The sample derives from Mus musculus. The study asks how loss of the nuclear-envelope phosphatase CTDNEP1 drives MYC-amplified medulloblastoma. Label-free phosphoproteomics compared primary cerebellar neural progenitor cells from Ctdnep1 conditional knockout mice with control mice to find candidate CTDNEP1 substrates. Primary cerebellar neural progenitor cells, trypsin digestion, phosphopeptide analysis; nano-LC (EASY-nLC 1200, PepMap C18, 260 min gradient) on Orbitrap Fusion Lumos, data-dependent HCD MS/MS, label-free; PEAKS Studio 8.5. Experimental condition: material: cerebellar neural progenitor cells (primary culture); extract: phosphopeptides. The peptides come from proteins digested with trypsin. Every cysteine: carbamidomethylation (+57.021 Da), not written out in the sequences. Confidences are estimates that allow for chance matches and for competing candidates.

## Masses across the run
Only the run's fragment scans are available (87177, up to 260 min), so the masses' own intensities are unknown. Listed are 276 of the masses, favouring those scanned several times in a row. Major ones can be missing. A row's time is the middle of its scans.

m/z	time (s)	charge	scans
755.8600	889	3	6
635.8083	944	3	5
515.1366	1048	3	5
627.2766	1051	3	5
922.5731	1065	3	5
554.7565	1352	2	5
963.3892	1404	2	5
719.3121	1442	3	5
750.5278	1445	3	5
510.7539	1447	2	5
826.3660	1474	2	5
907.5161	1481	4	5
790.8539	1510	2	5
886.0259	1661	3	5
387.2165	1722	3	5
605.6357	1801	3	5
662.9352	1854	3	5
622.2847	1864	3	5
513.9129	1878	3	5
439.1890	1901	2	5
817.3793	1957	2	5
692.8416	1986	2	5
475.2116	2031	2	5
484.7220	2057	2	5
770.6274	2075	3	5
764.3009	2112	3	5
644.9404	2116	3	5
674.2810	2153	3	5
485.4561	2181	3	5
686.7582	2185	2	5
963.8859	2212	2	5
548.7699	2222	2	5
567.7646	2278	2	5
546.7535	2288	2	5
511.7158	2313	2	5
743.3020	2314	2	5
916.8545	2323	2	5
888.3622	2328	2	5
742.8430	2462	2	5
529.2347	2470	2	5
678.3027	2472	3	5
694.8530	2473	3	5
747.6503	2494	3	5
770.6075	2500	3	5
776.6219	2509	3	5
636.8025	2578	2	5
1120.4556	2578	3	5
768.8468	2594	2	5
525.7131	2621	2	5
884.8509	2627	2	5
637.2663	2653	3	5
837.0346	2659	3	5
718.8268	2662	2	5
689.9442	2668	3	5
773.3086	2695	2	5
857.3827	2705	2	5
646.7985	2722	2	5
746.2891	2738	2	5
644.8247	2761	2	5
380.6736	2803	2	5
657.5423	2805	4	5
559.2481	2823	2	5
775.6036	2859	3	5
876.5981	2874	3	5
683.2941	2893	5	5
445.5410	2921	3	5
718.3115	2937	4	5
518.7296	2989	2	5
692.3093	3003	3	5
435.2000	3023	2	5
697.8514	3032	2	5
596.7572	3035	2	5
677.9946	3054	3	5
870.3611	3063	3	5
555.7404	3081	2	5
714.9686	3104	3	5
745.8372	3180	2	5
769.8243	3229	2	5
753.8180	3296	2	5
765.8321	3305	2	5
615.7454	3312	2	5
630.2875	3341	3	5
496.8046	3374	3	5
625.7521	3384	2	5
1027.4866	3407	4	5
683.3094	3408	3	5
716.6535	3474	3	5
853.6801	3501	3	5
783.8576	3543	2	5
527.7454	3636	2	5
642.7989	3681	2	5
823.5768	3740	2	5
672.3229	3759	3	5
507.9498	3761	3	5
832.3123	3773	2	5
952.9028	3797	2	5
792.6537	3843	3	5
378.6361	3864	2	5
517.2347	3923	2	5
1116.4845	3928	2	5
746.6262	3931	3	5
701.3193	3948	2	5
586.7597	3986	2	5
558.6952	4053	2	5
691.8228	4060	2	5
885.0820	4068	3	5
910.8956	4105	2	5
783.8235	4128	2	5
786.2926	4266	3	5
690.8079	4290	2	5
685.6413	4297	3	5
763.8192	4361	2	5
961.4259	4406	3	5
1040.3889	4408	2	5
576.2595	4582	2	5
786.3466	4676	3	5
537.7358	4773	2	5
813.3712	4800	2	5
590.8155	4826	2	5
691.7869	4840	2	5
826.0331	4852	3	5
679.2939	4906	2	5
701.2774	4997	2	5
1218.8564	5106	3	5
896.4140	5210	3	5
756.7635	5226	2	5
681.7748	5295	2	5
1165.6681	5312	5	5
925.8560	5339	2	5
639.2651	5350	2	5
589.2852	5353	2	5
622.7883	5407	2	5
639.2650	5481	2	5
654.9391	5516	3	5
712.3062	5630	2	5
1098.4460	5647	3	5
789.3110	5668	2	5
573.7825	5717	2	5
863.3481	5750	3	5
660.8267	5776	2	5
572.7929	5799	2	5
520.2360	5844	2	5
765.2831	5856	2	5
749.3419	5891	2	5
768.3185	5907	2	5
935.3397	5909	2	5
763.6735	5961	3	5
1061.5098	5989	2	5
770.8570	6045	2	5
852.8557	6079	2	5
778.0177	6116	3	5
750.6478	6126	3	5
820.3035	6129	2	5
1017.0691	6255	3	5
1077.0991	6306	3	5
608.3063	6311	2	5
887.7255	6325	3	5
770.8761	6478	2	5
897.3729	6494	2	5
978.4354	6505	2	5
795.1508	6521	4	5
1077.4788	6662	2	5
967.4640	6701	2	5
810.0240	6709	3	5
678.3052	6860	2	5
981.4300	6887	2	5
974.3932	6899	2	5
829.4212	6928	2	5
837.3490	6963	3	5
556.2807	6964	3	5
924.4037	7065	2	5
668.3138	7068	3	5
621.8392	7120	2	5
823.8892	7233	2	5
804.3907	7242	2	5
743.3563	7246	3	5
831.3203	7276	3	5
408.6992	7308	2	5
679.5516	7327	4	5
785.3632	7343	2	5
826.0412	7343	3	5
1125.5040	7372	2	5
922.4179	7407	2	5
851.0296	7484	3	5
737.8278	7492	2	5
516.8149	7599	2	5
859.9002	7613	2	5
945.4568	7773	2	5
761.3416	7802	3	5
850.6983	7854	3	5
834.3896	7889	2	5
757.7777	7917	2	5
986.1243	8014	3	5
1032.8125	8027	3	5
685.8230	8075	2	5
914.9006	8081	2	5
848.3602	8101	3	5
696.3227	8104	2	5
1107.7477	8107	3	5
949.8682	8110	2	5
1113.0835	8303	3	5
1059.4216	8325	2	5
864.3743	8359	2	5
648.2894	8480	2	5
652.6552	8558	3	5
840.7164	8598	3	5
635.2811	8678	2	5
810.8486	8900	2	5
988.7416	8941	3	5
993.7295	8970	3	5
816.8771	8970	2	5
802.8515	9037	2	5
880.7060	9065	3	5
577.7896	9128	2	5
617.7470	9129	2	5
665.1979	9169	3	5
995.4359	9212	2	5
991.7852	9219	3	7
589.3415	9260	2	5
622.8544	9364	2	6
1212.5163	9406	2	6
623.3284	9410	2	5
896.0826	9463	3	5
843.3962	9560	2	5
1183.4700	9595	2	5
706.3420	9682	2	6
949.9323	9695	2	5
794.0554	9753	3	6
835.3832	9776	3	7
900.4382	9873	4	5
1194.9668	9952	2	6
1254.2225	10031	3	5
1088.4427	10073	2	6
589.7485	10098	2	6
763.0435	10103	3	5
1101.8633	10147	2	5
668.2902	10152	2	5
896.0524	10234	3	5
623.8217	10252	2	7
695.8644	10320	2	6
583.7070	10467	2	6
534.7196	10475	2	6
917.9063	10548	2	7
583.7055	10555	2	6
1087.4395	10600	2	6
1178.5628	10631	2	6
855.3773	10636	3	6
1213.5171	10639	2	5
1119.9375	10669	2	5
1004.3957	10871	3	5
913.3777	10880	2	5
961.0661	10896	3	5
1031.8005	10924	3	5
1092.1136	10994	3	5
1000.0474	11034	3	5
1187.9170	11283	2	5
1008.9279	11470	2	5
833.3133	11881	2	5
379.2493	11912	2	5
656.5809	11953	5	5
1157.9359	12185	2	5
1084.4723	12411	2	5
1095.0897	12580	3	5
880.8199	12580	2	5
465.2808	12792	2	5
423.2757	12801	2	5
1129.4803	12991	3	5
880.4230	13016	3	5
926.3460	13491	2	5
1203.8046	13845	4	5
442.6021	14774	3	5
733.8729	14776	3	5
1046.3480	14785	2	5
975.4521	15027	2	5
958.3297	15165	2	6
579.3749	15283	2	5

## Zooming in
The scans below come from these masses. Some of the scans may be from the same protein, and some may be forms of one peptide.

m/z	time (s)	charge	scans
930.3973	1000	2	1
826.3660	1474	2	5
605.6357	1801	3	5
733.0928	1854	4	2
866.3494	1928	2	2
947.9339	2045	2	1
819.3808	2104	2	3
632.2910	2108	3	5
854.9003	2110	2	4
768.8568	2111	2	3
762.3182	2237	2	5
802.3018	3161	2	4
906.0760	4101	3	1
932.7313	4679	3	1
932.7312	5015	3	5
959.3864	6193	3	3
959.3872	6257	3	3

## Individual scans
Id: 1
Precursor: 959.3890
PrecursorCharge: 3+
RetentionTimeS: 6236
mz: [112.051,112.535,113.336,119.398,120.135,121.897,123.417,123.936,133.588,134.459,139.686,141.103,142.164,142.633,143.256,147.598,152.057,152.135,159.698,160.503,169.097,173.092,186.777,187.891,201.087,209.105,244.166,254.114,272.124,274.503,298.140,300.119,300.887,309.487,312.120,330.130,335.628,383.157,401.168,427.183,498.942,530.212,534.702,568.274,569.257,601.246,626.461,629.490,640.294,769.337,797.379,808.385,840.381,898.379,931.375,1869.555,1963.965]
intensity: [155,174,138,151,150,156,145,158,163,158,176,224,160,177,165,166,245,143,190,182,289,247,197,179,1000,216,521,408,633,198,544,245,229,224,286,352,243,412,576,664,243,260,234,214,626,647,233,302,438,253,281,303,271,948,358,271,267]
Possible peptides:
#1 EAAEAEPAEPSS[+79.9663]PAAEAEGASASSTSS[+79.9663]PK 30%
#2 EAAEAEPAEPS[+79.9663]SPAAEAEGASASSTSS[+79.9663]PK 10%
#3 EAAEAEPAEPSSPAAEAEGAS[+79.9663]ASSTSS[+79.9663]PK 5%
#4 EAAEAEPAEPSS[+79.9663]PAAEAEGASASSTS[+79.9663]SPK 5%
Same sequence; the site is what is uncertain.
Source protein: Myristoylated alanine-rich C-kinase substrate (Marcks, P26645), if the peptide is right
Identified fragments, taking the likeliest candidate:
- 244.166: y2
- 931.375: y9
- 201.087: b2
- 272.124: b3
- 401.168: b4
- 601.246: b6
- 769.337: b8
- 898.379: b9
- 254.114: b3-H2O
- 383.157: b4-H2O
- 173.092: a2
- 298.140: int. AEP
- 312.120: int. EAE-H2O
- 330.130: int. EAE
- 427.183: int. EAEP
- 569.257: int. PAAEAE

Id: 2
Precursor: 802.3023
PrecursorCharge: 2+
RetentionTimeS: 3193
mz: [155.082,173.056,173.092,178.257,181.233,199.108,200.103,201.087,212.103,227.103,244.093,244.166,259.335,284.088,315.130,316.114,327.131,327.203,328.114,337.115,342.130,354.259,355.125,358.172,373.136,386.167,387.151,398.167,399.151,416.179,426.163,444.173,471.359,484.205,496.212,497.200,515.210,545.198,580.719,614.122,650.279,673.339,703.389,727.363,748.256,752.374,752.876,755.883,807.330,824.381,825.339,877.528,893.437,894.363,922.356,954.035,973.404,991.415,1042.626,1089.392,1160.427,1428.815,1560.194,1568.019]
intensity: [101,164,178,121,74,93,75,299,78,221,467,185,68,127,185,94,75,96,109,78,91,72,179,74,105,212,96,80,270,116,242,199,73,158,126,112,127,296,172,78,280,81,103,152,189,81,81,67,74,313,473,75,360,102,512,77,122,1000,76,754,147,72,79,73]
Possible peptides:
#1 AEDGAAPS[+79.9663]PSSET[+79.9663]PK 95%
Source protein: Myristoylated alanine-rich C-kinase substrate (Marcks, P26645)
Identified fragments:
- 244.166: y2
- 825.339: y7
- 1089.392: y9
- 545.198: y9 2+
- 1160.427: y10
- 580.719: y10 2+
- 201.087: b2
- 316.114: b3
- 373.136: b4
- 444.173: b5
- 515.210: b6
- 327.203: y3-H3PO4
- 727.363: y7-H3PO4
- 807.330: y7-H2O
- 894.363: y8-H3PO4
- 991.415: y9-H3PO4
- 496.212: y9-H3PO4 2+
- 355.125: b4-H2O
- 426.163: b5-H2O
- 497.200: b6-H2O
- 173.092: a2
- 416.179: a5
- 173.056: int. DG
- 200.103: int. GAA
- 244.093: int. DGA
- 315.130: int. DGAA

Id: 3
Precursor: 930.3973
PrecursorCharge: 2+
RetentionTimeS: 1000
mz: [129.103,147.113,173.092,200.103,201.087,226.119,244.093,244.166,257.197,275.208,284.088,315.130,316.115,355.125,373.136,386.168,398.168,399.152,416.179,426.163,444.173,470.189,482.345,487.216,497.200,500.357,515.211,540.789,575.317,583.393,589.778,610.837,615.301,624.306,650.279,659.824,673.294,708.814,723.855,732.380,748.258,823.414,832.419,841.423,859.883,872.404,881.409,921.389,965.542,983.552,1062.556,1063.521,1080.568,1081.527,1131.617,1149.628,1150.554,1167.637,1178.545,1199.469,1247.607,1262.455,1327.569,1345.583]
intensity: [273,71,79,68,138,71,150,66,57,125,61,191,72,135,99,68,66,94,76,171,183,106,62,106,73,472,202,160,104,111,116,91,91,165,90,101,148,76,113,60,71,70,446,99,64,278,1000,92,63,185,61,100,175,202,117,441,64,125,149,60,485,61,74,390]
Relative to scan 2, the neutral mass is about 256.19 Da heavier. The peaks in common include that scan's b2, b3, b4, b5 and b6. Shifted by that mass, divided by the ion's charge: scan 2's y2 to 500.357 (y4 here), y7 to 1081.527 (y9 here), y9 to 1345.583 (y11 here), y9 2+ to 673.294 (y11 2+ here), y10 2+ to 708.814 (y12 2+ here).
Possible peptides:
#1 AEDGAAPS[+79.9663]PSSET[+79.9663]PKKK 90%
#2 AEDGAAPS[+79.9663]PSS[+79.9663]ETPKKK 5%
Same sequence; the site is what is uncertain.
Source protein: Myristoylated alanine-rich C-kinase substrate (Marcks, P26645)
Identified fragments, taking the likeliest candidate:
- 147.113: y1
- 275.208: y2
- 500.357: y4
- 1081.527: y9
- 1345.583: y11
- 673.294: y11 2+
- 708.814: y12 2+
- 201.087: b2
- 316.115: b3
- 373.136: b4
- 444.173: b5
- 515.211: b6
- 129.103: y1-H2O
- 257.197: y2-H2O
- 482.345: y4-H2O
- 583.393: y5-H3PO4
- 983.552: y9-H3PO4
- 1063.521: y9-H2O
- 1150.554: y10-H3PO4
- 1247.607: y11-H3PO4
- 1327.569: y11-H2O
- 624.306: y11-H3PO4 2+
- 659.824: y12-H3PO4 2+
- 723.855: y14-H3PO4 2+
- 355.125: b4-H2O
- 426.163: b5-H2O
- 497.200: b6-H2O
- 1262.455: b13-H3PO4
- 173.092: a2
- 416.179: a5
- 487.216: a6
- 881.409: precursor-H3PO4 2+
- 921.389: precursor-H2O 2+
- 200.103: int. GAA
- 244.093: int. DGA
- 315.130: int. DGAA

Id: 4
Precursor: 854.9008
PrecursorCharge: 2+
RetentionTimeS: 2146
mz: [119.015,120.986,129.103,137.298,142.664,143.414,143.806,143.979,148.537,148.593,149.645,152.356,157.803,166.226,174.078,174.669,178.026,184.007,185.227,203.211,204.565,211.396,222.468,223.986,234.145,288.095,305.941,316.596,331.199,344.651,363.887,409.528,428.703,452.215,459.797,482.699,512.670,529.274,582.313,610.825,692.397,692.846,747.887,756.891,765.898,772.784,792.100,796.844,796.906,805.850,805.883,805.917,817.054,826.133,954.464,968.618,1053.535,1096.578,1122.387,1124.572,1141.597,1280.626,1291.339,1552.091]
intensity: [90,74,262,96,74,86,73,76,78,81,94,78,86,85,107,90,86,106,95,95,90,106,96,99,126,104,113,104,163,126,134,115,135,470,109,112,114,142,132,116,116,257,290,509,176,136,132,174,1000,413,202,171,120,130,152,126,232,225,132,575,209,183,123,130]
Possible peptides:
#1 ATAERPGEAAVASS[+79.9663]PSK 75%
#2 ATAERPGEAAVAS[+79.9663]SPSK 15%
Same sequence; the site is what is uncertain.
Source protein: Myristoylated alanine-rich C-kinase substrate (Marcks, P26645)
Identified fragments, taking the likeliest candidate:
- 234.145: y2
- 331.199: y3
- 529.274: b5
- 954.464: b10
- 1053.535: b11
- 1124.572: b12
- 129.103: y1-H2O
- 1280.626: b14-H3PO4
- 1096.578: a12
- 805.917: precursor-H3PO4 2+

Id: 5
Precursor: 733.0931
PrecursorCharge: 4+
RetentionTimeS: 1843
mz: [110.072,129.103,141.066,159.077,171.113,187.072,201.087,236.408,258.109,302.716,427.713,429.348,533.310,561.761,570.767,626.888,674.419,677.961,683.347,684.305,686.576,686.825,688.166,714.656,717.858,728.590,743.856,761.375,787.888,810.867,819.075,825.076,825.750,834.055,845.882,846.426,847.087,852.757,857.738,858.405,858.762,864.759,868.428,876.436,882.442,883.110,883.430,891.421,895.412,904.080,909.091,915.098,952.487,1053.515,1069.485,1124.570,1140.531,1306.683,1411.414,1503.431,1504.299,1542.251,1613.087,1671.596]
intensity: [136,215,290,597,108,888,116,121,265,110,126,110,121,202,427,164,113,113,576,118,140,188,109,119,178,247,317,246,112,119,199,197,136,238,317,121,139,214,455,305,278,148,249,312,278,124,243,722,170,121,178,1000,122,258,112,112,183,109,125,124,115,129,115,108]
Possible peptides:
#1 GEATAERPGEAAVASS[+79.9663]PSKANGQENGHVK 70%
#2 GEATAERPGEAAVASSPS[+79.9663]KANGQENGHVK 20%
Same sequence; the site is what is uncertain.
Source protein: Myristoylated alanine-rich C-kinase substrate (Marcks, P26645)
Identified fragments, taking the likeliest candidate:
- 683.347: y6
- 868.428: y8
- 1053.515: y10
- 845.882: y16 2+
- 895.412: y17 2+
- 834.055: y24 3+
- 857.738: y25 3+
- 891.421: y26 3+
- 915.098: y27 3+
- 686.576: y27 4+
- 187.072: b2
- 258.109: b3
- 1069.485: b11
- 1140.531: b12
- 570.767: b12 2+
- 129.103: y1-H2O
- 717.858: y14-H3PO4 2+
- 761.375: y15-H3PO4 2+
- 846.426: y17-H3PO4 2+
- 561.761: b12-H2O 2+
- 159.077: a2
- 728.590: precursor-H2O 4+
- 171.113: int. AV
- 201.087: int. EA
- 110.072: imm. H
- 686.825: y27 4+ 13C

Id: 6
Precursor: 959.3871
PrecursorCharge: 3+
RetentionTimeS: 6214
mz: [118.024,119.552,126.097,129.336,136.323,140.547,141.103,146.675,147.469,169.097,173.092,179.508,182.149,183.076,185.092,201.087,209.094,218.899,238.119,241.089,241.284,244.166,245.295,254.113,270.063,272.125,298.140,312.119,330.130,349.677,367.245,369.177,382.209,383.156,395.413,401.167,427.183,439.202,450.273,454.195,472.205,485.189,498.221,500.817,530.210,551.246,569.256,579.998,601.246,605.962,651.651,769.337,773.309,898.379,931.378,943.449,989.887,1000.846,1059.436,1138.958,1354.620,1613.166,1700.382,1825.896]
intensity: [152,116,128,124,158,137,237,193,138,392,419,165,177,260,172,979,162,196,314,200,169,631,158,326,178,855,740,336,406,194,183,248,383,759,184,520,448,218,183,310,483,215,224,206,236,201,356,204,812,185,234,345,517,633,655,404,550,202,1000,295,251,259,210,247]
Possible peptides:
#1 EAAEAEPAEPSS[+79.9663]PAAEAEGASASSTSS[+79.9663]PK 50%
#2 EAAEAEPAEPS[+79.9663]SPAAEAEGASASSTSS[+79.9663]PK 10%
#3 EAAEAEPAEPSS[+79.9663]PAAEAEGASASSTS[+79.9663]SPK 10%
#4 EAAEAEPAEPSS[+79.9663]PAAEAEGASASST[+79.9663]SSPK 5%
Same sequence; the site is what is uncertain.
Source protein: Myristoylated alanine-rich C-kinase substrate (Marcks, P26645), if the peptide is right
Identified fragments, taking the likeliest candidate:
- 244.166: y2
- 773.309: y7
- 931.378: y9
- 1059.436: y11
- 989.887: y20 2+
- 201.087: b2
- 272.125: b3
- 401.167: b4
- 472.205: b5
- 601.246: b6
- 769.337: b8
- 898.379: b9
- 241.089: y4-NH3 2+
- 183.076: b2-H2O
- 254.113: b3-H2O
- 383.156: b4-H2O
- 454.195: b5-H2O
- 173.092: a2
- 141.103: int. PA-CO
- 169.097: int. PA
- 185.092: int. PS
- 298.140: int. AEP
- 312.119: int. EAE-H2O
- 330.130: int. EAE
- 369.177: int. AEPA
- 427.183: int. EAEP
- 569.256: int. PAAEAE

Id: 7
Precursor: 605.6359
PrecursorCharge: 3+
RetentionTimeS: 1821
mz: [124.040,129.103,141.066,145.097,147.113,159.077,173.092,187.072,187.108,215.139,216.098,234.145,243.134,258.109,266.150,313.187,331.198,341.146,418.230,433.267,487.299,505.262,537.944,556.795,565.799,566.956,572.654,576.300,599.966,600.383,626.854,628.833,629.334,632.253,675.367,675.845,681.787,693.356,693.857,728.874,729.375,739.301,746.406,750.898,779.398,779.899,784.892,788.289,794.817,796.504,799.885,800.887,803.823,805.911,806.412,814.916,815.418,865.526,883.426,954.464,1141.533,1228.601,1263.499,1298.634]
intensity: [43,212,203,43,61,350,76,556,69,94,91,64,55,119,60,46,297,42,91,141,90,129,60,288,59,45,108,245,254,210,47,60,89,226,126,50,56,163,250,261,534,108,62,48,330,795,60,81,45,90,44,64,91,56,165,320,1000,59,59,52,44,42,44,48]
Possible peptides:
#1 GEATAERPGEAAVASSPSK 99%
Source protein: Myristoylated alanine-rich C-kinase substrate (Marcks, P26645)
Identified fragments:
- 147.113: y1
- 234.145: y2
- 331.198: y3
- 418.230: y4
- 505.262: y5
- 576.300: y6
- 675.367: y7
- 746.406: y8
- 628.833: y13 2+
- 693.356: y14 2+
- 728.874: y15 2+
- 779.398: y16 2+
- 814.916: y17 2+
- 187.072: b2
- 258.109: b3
- 129.103: y1-H2O
- 313.187: y3-H2O
- 729.375: y8-NH3
- 805.911: y17-H2O 2+
- 341.146: b4-H2O
- 159.077: a2
- 145.097: int. AT-CO
- 173.092: int. AT
- 629.334: y13 2+ 13C
- 693.857: y14 2+ 13C

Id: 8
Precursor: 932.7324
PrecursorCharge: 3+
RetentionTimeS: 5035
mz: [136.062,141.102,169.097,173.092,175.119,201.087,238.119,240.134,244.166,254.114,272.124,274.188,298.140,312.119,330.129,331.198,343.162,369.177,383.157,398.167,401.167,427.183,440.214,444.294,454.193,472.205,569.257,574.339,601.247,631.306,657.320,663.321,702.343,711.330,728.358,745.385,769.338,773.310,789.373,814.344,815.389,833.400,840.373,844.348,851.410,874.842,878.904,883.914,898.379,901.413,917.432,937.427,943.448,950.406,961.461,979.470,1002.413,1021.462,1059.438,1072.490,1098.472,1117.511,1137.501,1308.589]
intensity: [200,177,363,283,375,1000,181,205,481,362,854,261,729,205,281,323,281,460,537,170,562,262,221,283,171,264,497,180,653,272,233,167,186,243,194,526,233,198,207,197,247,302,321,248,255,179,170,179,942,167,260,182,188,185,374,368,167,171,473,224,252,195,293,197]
Possible peptides:
#1 EAAEAEPAEPSSPAAEAEGASASS[+79.9663]TSSPK 30%
#2 EAAEAEPAEPSSPAAEAEGASASSTS[+79.9663]SPK 25%
#3 EAAEAEPAEPSSPAAEAEGASASST[+79.9663]SSPK 25%
#4 EAAEAEPAEPSSPAAEAEGASAS[+79.9663]STSSPK 15%
Same sequence; the site is what is uncertain.
Source protein: Myristoylated alanine-rich C-kinase substrate (Marcks, P26645)
Identified fragments, taking the likeliest candidate:
- 244.166: y2
- 331.198: y3
- 773.310: y7
- 844.348: y8
- 1002.413: y10
- 1059.438: y11
- 814.344: y17 2+
- 1098.472: y23 2+
- 201.087: b2
- 272.124: b3
- 401.167: b4
- 472.205: b5
- 601.247: b6
- 769.338: b8
- 898.379: b9
- 833.400: y9-H3PO4
- 961.461: y11-H3PO4
- 254.114: b3-H2O
- 383.157: b4-H2O
- 454.193: b5-H2O
- 173.092: a2
- 141.102: int. PA-CO
- 169.097: int. PA
- 240.134: int. PAA
- 298.140: int. AEP
- 312.119: int. EAE-H2O
- 330.129: int. EAE
- 343.162: int. AAEA
- 369.177: int. AEPA
- 427.183: int. EAEP
- 440.214: int. PSSPA
- 569.257: int. PAEPSS

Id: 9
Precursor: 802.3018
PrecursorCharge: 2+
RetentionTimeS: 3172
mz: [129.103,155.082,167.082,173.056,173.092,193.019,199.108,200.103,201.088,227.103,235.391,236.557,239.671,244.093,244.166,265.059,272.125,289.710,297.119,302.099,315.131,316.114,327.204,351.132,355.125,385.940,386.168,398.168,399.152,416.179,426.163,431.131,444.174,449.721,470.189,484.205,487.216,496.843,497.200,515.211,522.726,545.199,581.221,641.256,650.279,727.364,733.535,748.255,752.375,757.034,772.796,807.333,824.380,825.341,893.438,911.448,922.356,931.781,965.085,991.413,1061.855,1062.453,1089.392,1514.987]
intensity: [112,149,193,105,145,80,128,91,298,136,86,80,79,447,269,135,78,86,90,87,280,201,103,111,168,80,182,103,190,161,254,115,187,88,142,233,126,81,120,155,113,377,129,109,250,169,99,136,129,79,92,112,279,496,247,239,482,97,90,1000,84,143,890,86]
The same precursor as scan 2 and at about the same time. Shared peaks include scan 2's b2, b3, b5, b6, y2, y7, y9 and y9 2+.
Possible peptides:
#1 AEDGAAPS[+79.9663]PSSET[+79.9663]PK 95%
Source protein: Myristoylated alanine-rich C-kinase substrate (Marcks, P26645)
Identified fragments:
- 244.166: y2
- 641.256: y5
- 825.341: y7
- 1089.392: y9
- 545.199: y9 2+
- 201.088: b2
- 316.114: b3
- 444.174: b5
- 515.211: b6
- 129.103: y1-H2O
- 327.204: y3-H3PO4
- 727.364: y7-H3PO4
- 807.333: y7-H2O
- 991.413: y9-H3PO4
- 1062.453: y10-H3PO4
- 355.125: b4-H2O
- 426.163: b5-H2O
- 497.200: b6-H2O
- 173.092: a2
- 416.179: a5
- 487.216: a6
- 173.056: int. DG
- 200.103: int. GAA
- 244.093: int. DGA
- 265.059: int. PS[+79.9663]
- 272.125: int. PSS
- 302.099: int. EDG
- 315.131: int. DGAA

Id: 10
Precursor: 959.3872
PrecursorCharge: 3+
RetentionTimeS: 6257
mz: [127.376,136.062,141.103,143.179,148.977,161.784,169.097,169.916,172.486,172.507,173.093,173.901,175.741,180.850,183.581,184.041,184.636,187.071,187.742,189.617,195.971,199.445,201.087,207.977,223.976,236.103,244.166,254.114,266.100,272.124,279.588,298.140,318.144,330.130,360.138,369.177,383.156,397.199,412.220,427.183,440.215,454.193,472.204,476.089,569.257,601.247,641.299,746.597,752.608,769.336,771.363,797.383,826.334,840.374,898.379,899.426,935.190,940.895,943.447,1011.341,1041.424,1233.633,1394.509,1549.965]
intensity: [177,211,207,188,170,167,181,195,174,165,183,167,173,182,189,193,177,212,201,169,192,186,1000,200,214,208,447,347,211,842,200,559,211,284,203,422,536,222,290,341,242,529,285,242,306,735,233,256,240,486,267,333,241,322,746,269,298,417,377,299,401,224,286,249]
Possible peptides:
#1 EAAEAEPAEPSSPAAEAEGASAS[+79.9663]STSS[+79.9663]PK 30%
#2 EAAEAEPAEPSSPAAEAEGASASS[+79.9663]TSS[+79.9663]PK 20%
#3 EAAEAEPAEPSSPAAEAEGASASST[+79.9663]SS[+79.9663]PK 5%
#4 EAAEAEPAEPSSPAAEAEGASASSTS[+79.9663]S[+79.9663]PK 5%
Same sequence; the site is what is uncertain.
Source protein: Myristoylated alanine-rich C-kinase substrate (Marcks, P26645), if the peptide is right
Identified fragments, taking the likeliest candidate:
- 244.166: y2
- 1011.341: y9
- 201.087: b2
- 272.124: b3
- 472.204: b5
- 601.247: b6
- 769.336: b8
- 898.379: b9
- 826.334: y8-H3PO4
- 1041.424: y11-H3PO4
- 940.895: y20-H3PO4 2+
- 254.114: b3-H2O
- 383.156: b4-H2O
- 454.193: b5-H2O
- 173.093: a2
- 298.140: int. AEP
- 330.130: int. EAE
- 369.177: int. AEPA
- 427.183: int. EAEP
- 440.215: int. PSSPA
- 569.257: int. PAEPSS

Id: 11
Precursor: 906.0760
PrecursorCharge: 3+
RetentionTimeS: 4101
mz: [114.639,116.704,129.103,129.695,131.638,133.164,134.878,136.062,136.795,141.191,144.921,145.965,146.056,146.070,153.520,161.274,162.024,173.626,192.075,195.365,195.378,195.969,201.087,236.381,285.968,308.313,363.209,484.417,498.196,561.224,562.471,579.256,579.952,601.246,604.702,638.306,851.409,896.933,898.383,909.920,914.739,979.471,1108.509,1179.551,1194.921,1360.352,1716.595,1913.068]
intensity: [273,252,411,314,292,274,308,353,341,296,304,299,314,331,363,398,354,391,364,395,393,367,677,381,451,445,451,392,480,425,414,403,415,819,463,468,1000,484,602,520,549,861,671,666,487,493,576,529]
Possible peptides:
#1 EAAEAEPAEPSSPAAEAEGASASSTSSPK 90%
Source protein: Myristoylated alanine-rich C-kinase substrate (Marcks, P26645)
Identified fragments:
- 851.409: y9
- 979.471: y11
- 1108.509: y12
- 1179.551: y13
- 909.920: y20 2+
- 201.087: b2
- 601.246: b6
- 898.383: b9
- 129.103: y1-H2O

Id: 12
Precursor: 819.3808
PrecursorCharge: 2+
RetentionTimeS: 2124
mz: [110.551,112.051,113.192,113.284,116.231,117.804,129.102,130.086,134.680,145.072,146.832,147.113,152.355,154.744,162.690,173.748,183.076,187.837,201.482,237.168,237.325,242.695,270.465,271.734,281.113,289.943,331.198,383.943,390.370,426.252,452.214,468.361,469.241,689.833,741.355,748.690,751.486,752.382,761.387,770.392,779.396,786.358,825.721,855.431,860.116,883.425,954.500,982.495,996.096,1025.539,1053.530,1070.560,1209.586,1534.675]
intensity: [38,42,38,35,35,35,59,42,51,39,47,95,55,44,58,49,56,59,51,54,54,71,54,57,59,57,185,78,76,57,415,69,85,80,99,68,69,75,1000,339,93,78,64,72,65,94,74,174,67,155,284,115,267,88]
Possible peptides:
#1 TAERPGEAAVASS[+79.9663]PSK 75%
#2 TAERPGEAAVAS[+79.9663]SPSK 10%
Same sequence; the site is what is uncertain.
Source protein: Myristoylated alanine-rich C-kinase substrate (Marcks, P26645)
Identified fragments, taking the likeliest candidate:
- 147.113: y1
- 331.198: y3
- 741.355: b7
- 883.425: b9
- 982.495: b10
- 1053.530: b11
- 129.102: y1-H2O
- 130.086: y1-NH3
- 1209.586: b13-H3PO4
- 855.431: a9
- 954.500: a10
- 1025.539: a11
- 770.392: precursor-H3PO4 2+

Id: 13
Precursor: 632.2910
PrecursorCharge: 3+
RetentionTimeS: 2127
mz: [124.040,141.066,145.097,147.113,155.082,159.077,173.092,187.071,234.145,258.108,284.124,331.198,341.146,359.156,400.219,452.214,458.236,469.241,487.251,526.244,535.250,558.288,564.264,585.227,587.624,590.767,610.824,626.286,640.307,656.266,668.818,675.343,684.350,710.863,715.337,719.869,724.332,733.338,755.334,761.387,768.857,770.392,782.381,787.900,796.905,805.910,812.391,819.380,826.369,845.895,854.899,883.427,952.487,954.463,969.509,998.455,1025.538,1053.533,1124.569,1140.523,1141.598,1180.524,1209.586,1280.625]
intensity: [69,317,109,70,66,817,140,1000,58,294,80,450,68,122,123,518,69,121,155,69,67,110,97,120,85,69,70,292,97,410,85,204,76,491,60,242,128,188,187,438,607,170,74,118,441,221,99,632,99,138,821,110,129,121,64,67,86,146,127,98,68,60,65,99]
Against scan 7, this peptide measures about 79.97 Da heavier. Shared peaks include that scan's b2, b3, y1, y2 and y3. Shifted by that mass, divided by the ion's charge: that scan's y5 to 585.227, y6 to 656.266, y7 to 755.334, y8 to 826.369, y13 2+ to 668.818.
Possible peptides:
#1 GEATAERPGEAAVASS[+79.9663]PSK 95%
Source protein: Myristoylated alanine-rich C-kinase substrate (Marcks, P26645)
Identified fragments:
- 147.113: y1
- 234.145: y2
- 331.198: y3
- 585.227: y5
- 656.266: y6
- 755.334: y7
- 826.369: y8
- 1180.524: y12
- 590.767: y12 2+
- 668.818: y13 2+
- 733.338: y14 2+
- 768.857: y15 2+
- 819.380: y16 2+
- 854.899: y17 2+
- 187.071: b2
- 258.108: b3
- 359.156: b4
- 715.337: b7
- 812.391: b8
- 998.455: b10
- 535.250: b11 2+
- 1140.523: b12
- 400.219: y4-H3PO4
- 487.251: y5-H3PO4
- 558.288: y6-H3PO4
- 684.350: y14-H3PO4 2+
- 724.332: y14-H2O 2+
- 719.869: y15-H3PO4 2+
- 770.392: y16-H3PO4 2+
- 805.910: y17-H3PO4 2+
- 845.895: y17-H2O 2+
- 341.146: b4-H2O
- 526.244: b11-H2O 2+
- 782.381: b17-H3PO4 2+
- 159.077: a2
- 626.286: precursor-H2O 3+
- 145.097: int. AT-CO
- 155.082: int. PG
- 173.092: int. AT
- 284.124: int. PGE
- 458.236: int. TAER

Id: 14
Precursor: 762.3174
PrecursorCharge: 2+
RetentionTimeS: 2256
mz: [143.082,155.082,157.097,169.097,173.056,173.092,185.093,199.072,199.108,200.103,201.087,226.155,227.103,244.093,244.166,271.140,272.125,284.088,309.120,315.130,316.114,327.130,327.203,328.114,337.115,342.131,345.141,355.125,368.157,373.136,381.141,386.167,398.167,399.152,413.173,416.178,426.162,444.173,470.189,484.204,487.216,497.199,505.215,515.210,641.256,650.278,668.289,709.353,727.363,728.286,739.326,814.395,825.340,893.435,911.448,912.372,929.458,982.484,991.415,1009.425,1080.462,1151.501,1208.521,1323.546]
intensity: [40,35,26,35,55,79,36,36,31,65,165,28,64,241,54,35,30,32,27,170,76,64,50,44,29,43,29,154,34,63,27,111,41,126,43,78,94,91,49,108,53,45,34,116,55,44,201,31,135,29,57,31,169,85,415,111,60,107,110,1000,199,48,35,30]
Relative to scan 9, this peptide measures about 79.97 Da lighter. The peaks in common include that scan's b2, b3, b5, b6, y2, y5 and y7. Shifted by that mass, divided by the ion's charge: scan 9's y9 to 1009.425, y9 2+ to 505.215.
Possible peptides:
#1 AEDGAAPSPSSET[+79.9663]PK 95%
Source protein: Myristoylated alanine-rich C-kinase substrate (Marcks, P26645)
Identified fragments:
- 244.166: y2
- 641.256: y5
- 728.286: y6
- 825.340: y7
- 413.173: y7 2+
- 912.372: y8
- 1009.425: y9
- 505.215: y9 2+
- 1080.462: y10
- 1151.501: y11
- 1208.521: y12
- 1323.546: y13
- 201.087: b2
- 316.114: b3
- 373.136: b4
- 444.173: b5
- 515.210: b6
- 226.155: y2-H2O
- 327.203: y3-H3PO4
- 727.363: y7-H3PO4
- 814.395: y8-H3PO4
- 911.448: y9-H3PO4
- 991.415: y9-H2O
- 982.484: y10-H3PO4
- 355.125: b4-H2O
- 426.162: b5-H2O
- 497.199: b6-H2O
- 173.092: a2
- 345.141: a4
- 416.178: a5
- 487.216: a6
- 143.082: int. AA
- 157.097: int. PS-CO
- 169.097: int. AP
- 173.056: int. DG
- 185.093: int. PS
- 200.103: int. GAA
- 244.093: int. DGA
- 272.125: int. SPS
- 315.130: int. DGAA

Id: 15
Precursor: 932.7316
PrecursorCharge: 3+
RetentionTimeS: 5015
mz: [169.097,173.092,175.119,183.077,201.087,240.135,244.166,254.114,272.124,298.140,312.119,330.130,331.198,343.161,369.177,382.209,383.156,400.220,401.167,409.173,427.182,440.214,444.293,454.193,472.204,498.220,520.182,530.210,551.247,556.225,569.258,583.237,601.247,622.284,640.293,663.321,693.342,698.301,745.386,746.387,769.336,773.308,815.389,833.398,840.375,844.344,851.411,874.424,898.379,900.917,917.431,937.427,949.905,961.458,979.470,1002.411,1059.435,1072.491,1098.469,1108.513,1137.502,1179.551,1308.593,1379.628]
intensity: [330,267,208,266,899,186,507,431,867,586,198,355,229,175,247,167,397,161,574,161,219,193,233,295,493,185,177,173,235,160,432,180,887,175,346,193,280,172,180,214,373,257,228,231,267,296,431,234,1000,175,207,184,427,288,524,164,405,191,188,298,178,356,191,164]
Against scan 11, the neutral mass is about 79.97 Da heavier. The peaks in common include that scan's b2, b6, b9, y9, y11, y12 and y13. Shifted by that mass, divided by the ion's charge: scan 11's y20 2+ to 949.905.
Possible peptides:
#1 EAAEAEPAEPSS[+79.9663]PAAEAEGASASSTSSPK 80%
#2 EAAEAEPAEPS[+79.9663]SPAAEAEGASASSTSSPK 15%
Same sequence; the site is what is uncertain.
Source protein: Myristoylated alanine-rich C-kinase substrate (Marcks, P26645)
Identified fragments, taking the likeliest candidate:
- 244.166: y2
- 331.198: y3
- 693.342: y7
- 851.411: y9
- 979.470: y11
- 1108.513: y12
- 1179.551: y13
- 1308.593: y14
- 1379.628: y15
- 949.905: y20 2+
- 1098.469: y23 2+
- 201.087: b2
- 272.124: b3
- 401.167: b4
- 472.204: b5
- 601.247: b6
- 698.301: b7
- 769.336: b8
- 898.379: b9
- 400.220: y4-H2O
- 833.398: y9-H2O
- 961.458: y11-H2O
- 900.917: y20-H3PO4 2+
- 183.077: b2-H2O
- 254.114: b3-H2O
- 383.156: b4-H2O
- 454.193: b5-H2O
- 583.237: b6-H2O
- 173.092: a2
- 169.097: int. PA
- 240.135: int. PAA
- 298.140: int. AEP
- 312.119: int. EAE-H2O
- 330.130: int. EAE
- 343.161: int. AAEA
- 369.177: int. AEPA
- 427.182: int. EAEP
- 440.214: int. PAAEA
- 520.182: int. PSS[+79.9663]PA
- 569.258: int. PAAEAE

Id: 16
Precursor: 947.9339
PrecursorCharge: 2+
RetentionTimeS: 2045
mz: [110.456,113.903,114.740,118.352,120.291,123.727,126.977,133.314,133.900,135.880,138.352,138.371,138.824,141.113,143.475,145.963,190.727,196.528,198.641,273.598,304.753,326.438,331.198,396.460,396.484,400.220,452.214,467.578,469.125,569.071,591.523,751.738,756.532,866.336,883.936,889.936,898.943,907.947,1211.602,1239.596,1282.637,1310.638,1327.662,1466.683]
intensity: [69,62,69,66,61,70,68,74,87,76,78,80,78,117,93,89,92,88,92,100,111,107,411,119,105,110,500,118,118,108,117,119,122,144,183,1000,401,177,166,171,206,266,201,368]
Possible peptides:
#1 GEATAERPGEAAVASS[+79.9663]PSK 60%
Source protein: Myristoylated alanine-rich C-kinase substrate (Marcks, P26645), if the peptide is right
Identified fragments:
- 331.198: y3
- 1239.596: b13
- 1310.638: b14
- 400.220: y4-H3PO4
- 1466.683: b16-H3PO4
- 1211.602: a13
- 1282.637: a14
- 898.943: precursor-H3PO4 2+

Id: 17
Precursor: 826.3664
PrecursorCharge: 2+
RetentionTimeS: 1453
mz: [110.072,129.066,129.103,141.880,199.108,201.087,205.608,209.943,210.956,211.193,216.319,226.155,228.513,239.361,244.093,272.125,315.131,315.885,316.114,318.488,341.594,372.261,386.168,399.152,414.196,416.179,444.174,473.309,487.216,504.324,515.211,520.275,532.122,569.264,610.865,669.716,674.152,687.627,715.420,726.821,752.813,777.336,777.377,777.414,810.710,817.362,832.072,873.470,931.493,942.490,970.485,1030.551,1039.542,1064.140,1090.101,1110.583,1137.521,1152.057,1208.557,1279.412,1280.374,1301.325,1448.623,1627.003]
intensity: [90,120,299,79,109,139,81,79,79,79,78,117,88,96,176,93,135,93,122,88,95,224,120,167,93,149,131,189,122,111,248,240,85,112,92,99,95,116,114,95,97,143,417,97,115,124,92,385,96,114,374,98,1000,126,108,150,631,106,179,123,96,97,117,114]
Relative to scan 2, this peptide measures about 48.13 Da heavier. Shared peaks include that scan's b2, b3, b5 and b6. Moved by the same mass, divided by the ion's charge: that scan's y7 to 873.470 (y8 here), y9 to 1137.521 (y10 here), y9 2+ to 569.264 (y10 2+ here), y10 to 1208.557 (y11 here).
Possible peptides:
#1 AEDGAAPS[+79.9663]PSSETPKK 99%
Source protein: Myristoylated alanine-rich C-kinase substrate (Marcks, P26645)
Identified fragments:
- 372.261: y3
- 473.309: y4
- 873.470: y8
- 1137.521: y10
- 569.264: y10 2+
- 1208.557: y11
- 201.087: b2
- 316.114: b3
- 444.174: b5
- 515.211: b6
- 129.103: y1-H2O
- 942.490: y9-H3PO4
- 1039.542: y10-H3PO4
- 520.275: y10-H3PO4 2+
- 1110.583: y11-H3PO4
- 416.179: a5
- 487.216: a6
- 777.377: precursor-H3PO4 2+
- 817.362: precursor-H2O 2+
- 129.066: int. GA
- 199.108: int. TP
- 226.155: int. PK
- 244.093: int. DGA
- 272.125: int. PSS
- 315.131: int. DGAA

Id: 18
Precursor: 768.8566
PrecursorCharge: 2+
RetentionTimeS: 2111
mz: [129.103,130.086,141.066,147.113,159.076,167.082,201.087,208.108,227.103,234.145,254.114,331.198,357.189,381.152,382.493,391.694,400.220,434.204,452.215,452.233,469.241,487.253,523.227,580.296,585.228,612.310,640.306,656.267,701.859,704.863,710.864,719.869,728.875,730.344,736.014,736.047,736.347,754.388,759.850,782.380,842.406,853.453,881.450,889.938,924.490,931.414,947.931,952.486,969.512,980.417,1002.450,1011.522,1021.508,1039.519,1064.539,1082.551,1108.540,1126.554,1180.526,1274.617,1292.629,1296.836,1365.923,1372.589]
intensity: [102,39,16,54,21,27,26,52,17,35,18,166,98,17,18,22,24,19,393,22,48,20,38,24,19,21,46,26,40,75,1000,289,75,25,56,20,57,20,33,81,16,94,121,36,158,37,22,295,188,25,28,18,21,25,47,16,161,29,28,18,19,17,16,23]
Against scan 13, the neutral mass is about 358.15 Da lighter. Recurring here: that scan's y1, y2, y3, y5, y6 and y12. Moved by the same mass: that scan's b7 to 357.189 (b3 here), b10 to 640.306 (b6 here), b12 to 782.380 (b8 here).
Possible peptides:
#1 AERPGEAAVASS[+79.9663]PSK 99%
Source protein: Myristoylated alanine-rich C-kinase substrate (Marcks, P26645)
Identified fragments:
- 147.113: y1
- 234.145: y2
- 331.198: y3
- 585.228: y5
- 656.267: y6
- 1180.526: y12
- 201.087: b2
- 357.189: b3
- 640.306: b6
- 782.380: b8
- 391.694: b8 2+
- 881.450: b9
- 952.486: b10
- 1039.519: b11
- 129.103: y1-H2O
- 130.086: y1-NH3
- 400.220: y4-H3PO4
- 487.253: y5-H3PO4
- 1082.551: y12-H3PO4
- 1021.508: b11-H2O
- 1108.540: b12-H3PO4
- 1292.629: b14-H3PO4
- 1372.589: b14-H2O
- 612.310: a6
- 754.388: a8
- 853.453: a9
- 924.490: a10
- 1011.522: a11
- 719.869: precursor-H3PO4 2+
- 759.850: precursor-H2O 2+

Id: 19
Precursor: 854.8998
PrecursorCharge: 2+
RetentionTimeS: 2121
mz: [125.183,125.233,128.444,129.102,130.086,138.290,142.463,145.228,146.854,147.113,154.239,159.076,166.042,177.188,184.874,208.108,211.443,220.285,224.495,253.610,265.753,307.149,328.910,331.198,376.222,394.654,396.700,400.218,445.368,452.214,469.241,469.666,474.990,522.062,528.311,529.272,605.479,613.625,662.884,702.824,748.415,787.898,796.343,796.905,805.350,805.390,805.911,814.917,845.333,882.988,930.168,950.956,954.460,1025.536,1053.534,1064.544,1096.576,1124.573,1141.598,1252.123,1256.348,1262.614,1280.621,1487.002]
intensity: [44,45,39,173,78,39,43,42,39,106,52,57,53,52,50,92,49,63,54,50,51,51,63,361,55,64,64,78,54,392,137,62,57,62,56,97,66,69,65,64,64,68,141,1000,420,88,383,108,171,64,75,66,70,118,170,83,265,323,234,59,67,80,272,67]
Relative to scan 18, this peptide measures about 172.09 Da heavier. Recurring here: that scan's y1 and y3. Moved by the same mass: scan 18's b3 to 529.272 (b5 here), b8 to 954.460 (b10 here), b9 to 1053.534 (b11 here), b10 to 1124.573 (b12 here).
Possible peptides:
#1 ATAERPGEAAVASS[+79.9663]PSK 85%
Source protein: Myristoylated alanine-rich C-kinase substrate (Marcks, P26645)
Identified fragments:
- 147.113: y1
- 331.198: y3
- 529.272: b5
- 954.460: b10
- 1053.534: b11
- 1124.573: b12
- 129.102: y1-H2O
- 130.086: y1-NH3
- 400.218: y4-H3PO4
- 1280.621: b14-H3PO4
- 1025.536: a11
- 1096.576: a12
- 805.911: precursor-H3PO4 2+

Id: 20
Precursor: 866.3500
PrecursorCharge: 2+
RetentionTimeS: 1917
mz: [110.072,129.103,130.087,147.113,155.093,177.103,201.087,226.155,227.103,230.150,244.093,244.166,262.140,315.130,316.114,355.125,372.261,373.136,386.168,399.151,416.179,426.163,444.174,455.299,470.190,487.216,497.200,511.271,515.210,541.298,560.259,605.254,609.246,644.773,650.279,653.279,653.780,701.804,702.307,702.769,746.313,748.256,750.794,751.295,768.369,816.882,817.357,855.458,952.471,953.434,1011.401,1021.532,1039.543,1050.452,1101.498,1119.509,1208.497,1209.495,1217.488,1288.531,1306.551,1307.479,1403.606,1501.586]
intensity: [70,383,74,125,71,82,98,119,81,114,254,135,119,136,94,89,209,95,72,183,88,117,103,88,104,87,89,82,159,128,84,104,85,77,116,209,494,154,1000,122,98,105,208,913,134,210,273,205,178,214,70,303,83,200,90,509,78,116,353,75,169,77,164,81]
Relative to scan 17, the neutral mass is about 79.97 Da heavier. Recurring here: that scan's b2, b3, b5, b6 and y3. Moved by the same mass, divided by the ion's charge: that scan's y8 to 953.434, y10 to 1217.488, y10 2+ to 609.246, y11 to 1288.531.
Possible peptides:
#1 AEDGAAPS[+79.9663]PSSET[+79.9663]PKK 85%
#2 AEDGAAPS[+79.9663]PSS[+79.9663]ETPKK 5%
Same sequence; the site is what is uncertain.
Source protein: Myristoylated alanine-rich C-kinase substrate (Marcks, P26645)
Identified fragments, taking the likeliest candidate:
- 147.113: y1
- 372.261: y3
- 953.434: y8
- 1217.488: y10
- 609.246: y10 2+
- 1288.531: y11
- 201.087: b2
- 316.114: b3
- 373.136: b4
- 444.174: b5
- 515.210: b6
- 129.103: y1-H2O
- 130.087: y1-NH3
- 455.299: y4-H3PO4
- 855.458: y8-H3PO4
- 1119.509: y10-H3PO4
- 560.259: y10-H3PO4 2+
- 355.125: b4-H2O
- 426.163: b5-H2O
- 497.200: b6-H2O
- 416.179: a5
- 487.216: a6
- 817.357: precursor-H3PO4 2+
- 244.093: int. DGA
- 315.130: int. DGAA

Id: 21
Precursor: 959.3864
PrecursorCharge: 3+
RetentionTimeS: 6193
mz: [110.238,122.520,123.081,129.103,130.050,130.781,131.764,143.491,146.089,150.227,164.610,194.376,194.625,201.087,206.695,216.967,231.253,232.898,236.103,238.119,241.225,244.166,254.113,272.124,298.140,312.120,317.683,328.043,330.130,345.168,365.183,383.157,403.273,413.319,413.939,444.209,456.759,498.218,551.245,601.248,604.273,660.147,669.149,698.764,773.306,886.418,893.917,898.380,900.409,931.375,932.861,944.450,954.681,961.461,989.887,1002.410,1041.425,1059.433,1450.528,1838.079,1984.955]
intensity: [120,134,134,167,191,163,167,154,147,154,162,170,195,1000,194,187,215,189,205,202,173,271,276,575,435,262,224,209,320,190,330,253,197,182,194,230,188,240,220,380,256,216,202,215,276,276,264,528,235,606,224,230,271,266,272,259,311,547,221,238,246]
Possible peptides:
#1 EAAEAEPAEPSS[+79.9663]PAAEAEGASASSTSS[+79.9663]PK 45%
#2 EAAEAEPAEPSS[+79.9663]PAAEAEGASASSTS[+79.9663]SPK 10%
#3 EAAEAEPAEPS[+79.9663]SPAAEAEGASASSTSS[+79.9663]PK 10%
#4 EAAEAEPAEPSS[+79.9663]PAAEAEGASASST[+79.9663]SSPK 5%
Same sequence; the site is what is uncertain.
Source protein: Myristoylated alanine-rich C-kinase substrate (Marcks, P26645), if the peptide is right
Identified fragments, taking the likeliest candidate:
- 244.166: y2
- 773.306: y7
- 931.375: y9
- 1002.410: y10
- 1059.433: y11
- 989.887: y20 2+
- 201.087: b2
- 272.124: b3
- 601.248: b6
- 898.380: b9
- 129.103: y1-H2O
- 961.461: y11-H3PO4
- 1041.425: y11-H2O
- 254.113: b3-H2O
- 383.157: b4-H2O
- 298.140: int. AEP
- 312.120: int. EAE-H2O
- 330.130: int. EAE

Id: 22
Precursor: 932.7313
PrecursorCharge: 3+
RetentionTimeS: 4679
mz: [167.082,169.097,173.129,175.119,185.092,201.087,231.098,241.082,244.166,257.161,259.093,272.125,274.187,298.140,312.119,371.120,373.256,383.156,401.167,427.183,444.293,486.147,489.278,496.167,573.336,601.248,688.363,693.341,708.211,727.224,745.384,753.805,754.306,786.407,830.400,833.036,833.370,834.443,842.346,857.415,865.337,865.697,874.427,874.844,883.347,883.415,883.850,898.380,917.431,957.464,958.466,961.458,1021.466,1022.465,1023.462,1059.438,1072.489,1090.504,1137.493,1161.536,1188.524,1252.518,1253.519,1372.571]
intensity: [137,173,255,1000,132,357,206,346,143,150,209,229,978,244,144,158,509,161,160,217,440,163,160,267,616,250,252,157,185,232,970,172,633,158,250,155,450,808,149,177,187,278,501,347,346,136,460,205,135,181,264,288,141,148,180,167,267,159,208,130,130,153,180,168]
Relative to scan 11, the neutral mass is about 79.97 Da heavier. Shared peaks include that scan's b2, b6 and b9. Moved by the same mass: that scan's y11 to 1059.438.
Possible peptides:
#1 EAAEAEPAEPSSPAAEAEGAS[+79.9663]ASSTSSPK 70%
#2 EAAEAEPAEPSSPAAEAEGASASSTSS[+79.9663]PK 10%
Same sequence; the site is what is uncertain.
Source protein: Myristoylated alanine-rich C-kinase substrate (Marcks, P26645), if the peptide is right
Identified fragments, taking the likeliest candidate:
- 244.166: y2
- 693.341: y7
- 1059.438: y11
- 201.087: b2
- 272.125: b3
- 401.167: b4
- 601.248: b6
- 898.380: b9
- 961.458: y11-H3PO4
- 1090.504: y12-H3PO4
- 1161.536: y13-H3PO4
- 383.156: b4-H2O

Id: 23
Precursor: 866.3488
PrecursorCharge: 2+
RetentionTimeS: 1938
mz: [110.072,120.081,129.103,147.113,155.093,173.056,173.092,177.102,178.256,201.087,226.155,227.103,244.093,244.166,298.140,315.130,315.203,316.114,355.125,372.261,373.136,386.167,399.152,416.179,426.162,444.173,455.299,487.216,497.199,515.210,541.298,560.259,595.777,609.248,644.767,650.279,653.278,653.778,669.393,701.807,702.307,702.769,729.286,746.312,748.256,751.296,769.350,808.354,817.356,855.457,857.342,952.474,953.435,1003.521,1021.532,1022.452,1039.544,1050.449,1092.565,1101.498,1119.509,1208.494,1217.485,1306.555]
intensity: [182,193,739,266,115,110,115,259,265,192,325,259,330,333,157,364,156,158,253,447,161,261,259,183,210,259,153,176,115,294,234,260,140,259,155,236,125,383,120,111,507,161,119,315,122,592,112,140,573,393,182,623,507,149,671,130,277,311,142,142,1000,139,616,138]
Same precursor as scan 20 and at about the same time. Recurring here: scan 20's b4, b5, b6, y1, y3, y8, y10 and y10 2+.
Possible peptides:
#1 AEDGAAPS[+79.9663]PSSET[+79.9663]PKK 95%
Source protein: Myristoylated alanine-rich C-kinase substrate (Marcks, P26645)
Identified fragments:
- 147.113: y1
- 372.261: y3
- 769.350: y6
- 953.435: y8
- 1217.485: y10
- 609.248: y10 2+
- 644.767: y11 2+
- 201.087: b2
- 316.114: b3
- 373.136: b4
- 444.173: b5
- 515.210: b6
- 129.103: y1-H2O
- 455.299: y4-H3PO4
- 855.457: y8-H3PO4
- 1022.452: y9-H3PO4
- 1119.509: y10-H3PO4
- 560.259: y10-H3PO4 2+
- 595.777: y11-H3PO4 2+
- 355.125: b4-H2O
- 426.162: b5-H2O
- 497.199: b6-H2O
- 173.092: a2
- 416.179: a5
- 487.216: a6
- 817.356: precursor-H3PO4 2+
- 857.342: precursor-H2O 2+
- 173.056: int. DG
- 226.155: int. PK
- 244.093: int. DGA
- 315.130: int. DGAA

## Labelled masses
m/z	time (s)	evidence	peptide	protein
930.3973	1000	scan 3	AEDGAAPS[+79.9663]PSSET[+79.9663]PKKK (site uncertain)	Marcks
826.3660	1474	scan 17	AEDGAAPS[+79.9663]PSSETPKK	Marcks
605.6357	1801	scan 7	GEATAERPGEAAVASSPSK	Marcks
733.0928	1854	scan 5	GEATAERPGEAAVASS[+79.9663]PSKANGQENGHVK (site uncertain)	Marcks
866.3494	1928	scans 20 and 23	AEDGAAPS[+79.9663]PSSET[+79.9663]PKK	Marcks
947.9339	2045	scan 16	GEATAERPGEAAVASS[+79.9663]PSK (uncertain)	Marcks, if the peptide is right
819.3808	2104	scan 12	TAERPGEAAVASS[+79.9663]PSK (site uncertain)	Marcks
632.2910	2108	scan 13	GEATAERPGEAAVASS[+79.9663]PSK	Marcks
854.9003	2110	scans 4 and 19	ATAERPGEAAVASS[+79.9663]PSK	Marcks
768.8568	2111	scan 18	AERPGEAAVASS[+79.9663]PSK	Marcks
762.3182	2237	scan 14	AEDGAAPSPSSET[+79.9663]PK	Marcks
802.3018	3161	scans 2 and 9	AEDGAAPS[+79.9663]PSSET[+79.9663]PK	Marcks
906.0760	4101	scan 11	EAAEAEPAEPSSPAAEAEGASASSTSSPK	Marcks
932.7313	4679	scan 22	EAAEAEPAEPSSPAAEAEGAS[+79.9663]ASSTSSPK (uncertain)	Marcks, if the peptide is right
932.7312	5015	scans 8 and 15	EAAEAEPAEPSS[+79.9663]PAAEAEGASASSTSSPK (site uncertain)	Marcks
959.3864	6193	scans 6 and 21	EAAEAEPAEPSS[+79.9663]PAAEAEGASASSTSS[+79.9663]PK (uncertain)	Marcks, if the peptide is right
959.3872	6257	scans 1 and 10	EAAEAEPAEPSS[+79.9663]PAAEAEGASASSTSS[+79.9663]PK (only a guess)	Marcks, if the peptide is right

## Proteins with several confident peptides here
- Scans 2, 3, 4, 5, 7, 8, 9, 11, 12, 13, 14, 15, 17, 18, 19, 20 and 23: 9 peptides of Myristoylated alanine-rich C-kinase substrate (Marcks, P26645). These scans cover residues 12-40 and 102-147 of its 309 residues. Scans 1, 6, 10, 16, 21 and 22 may belong here too.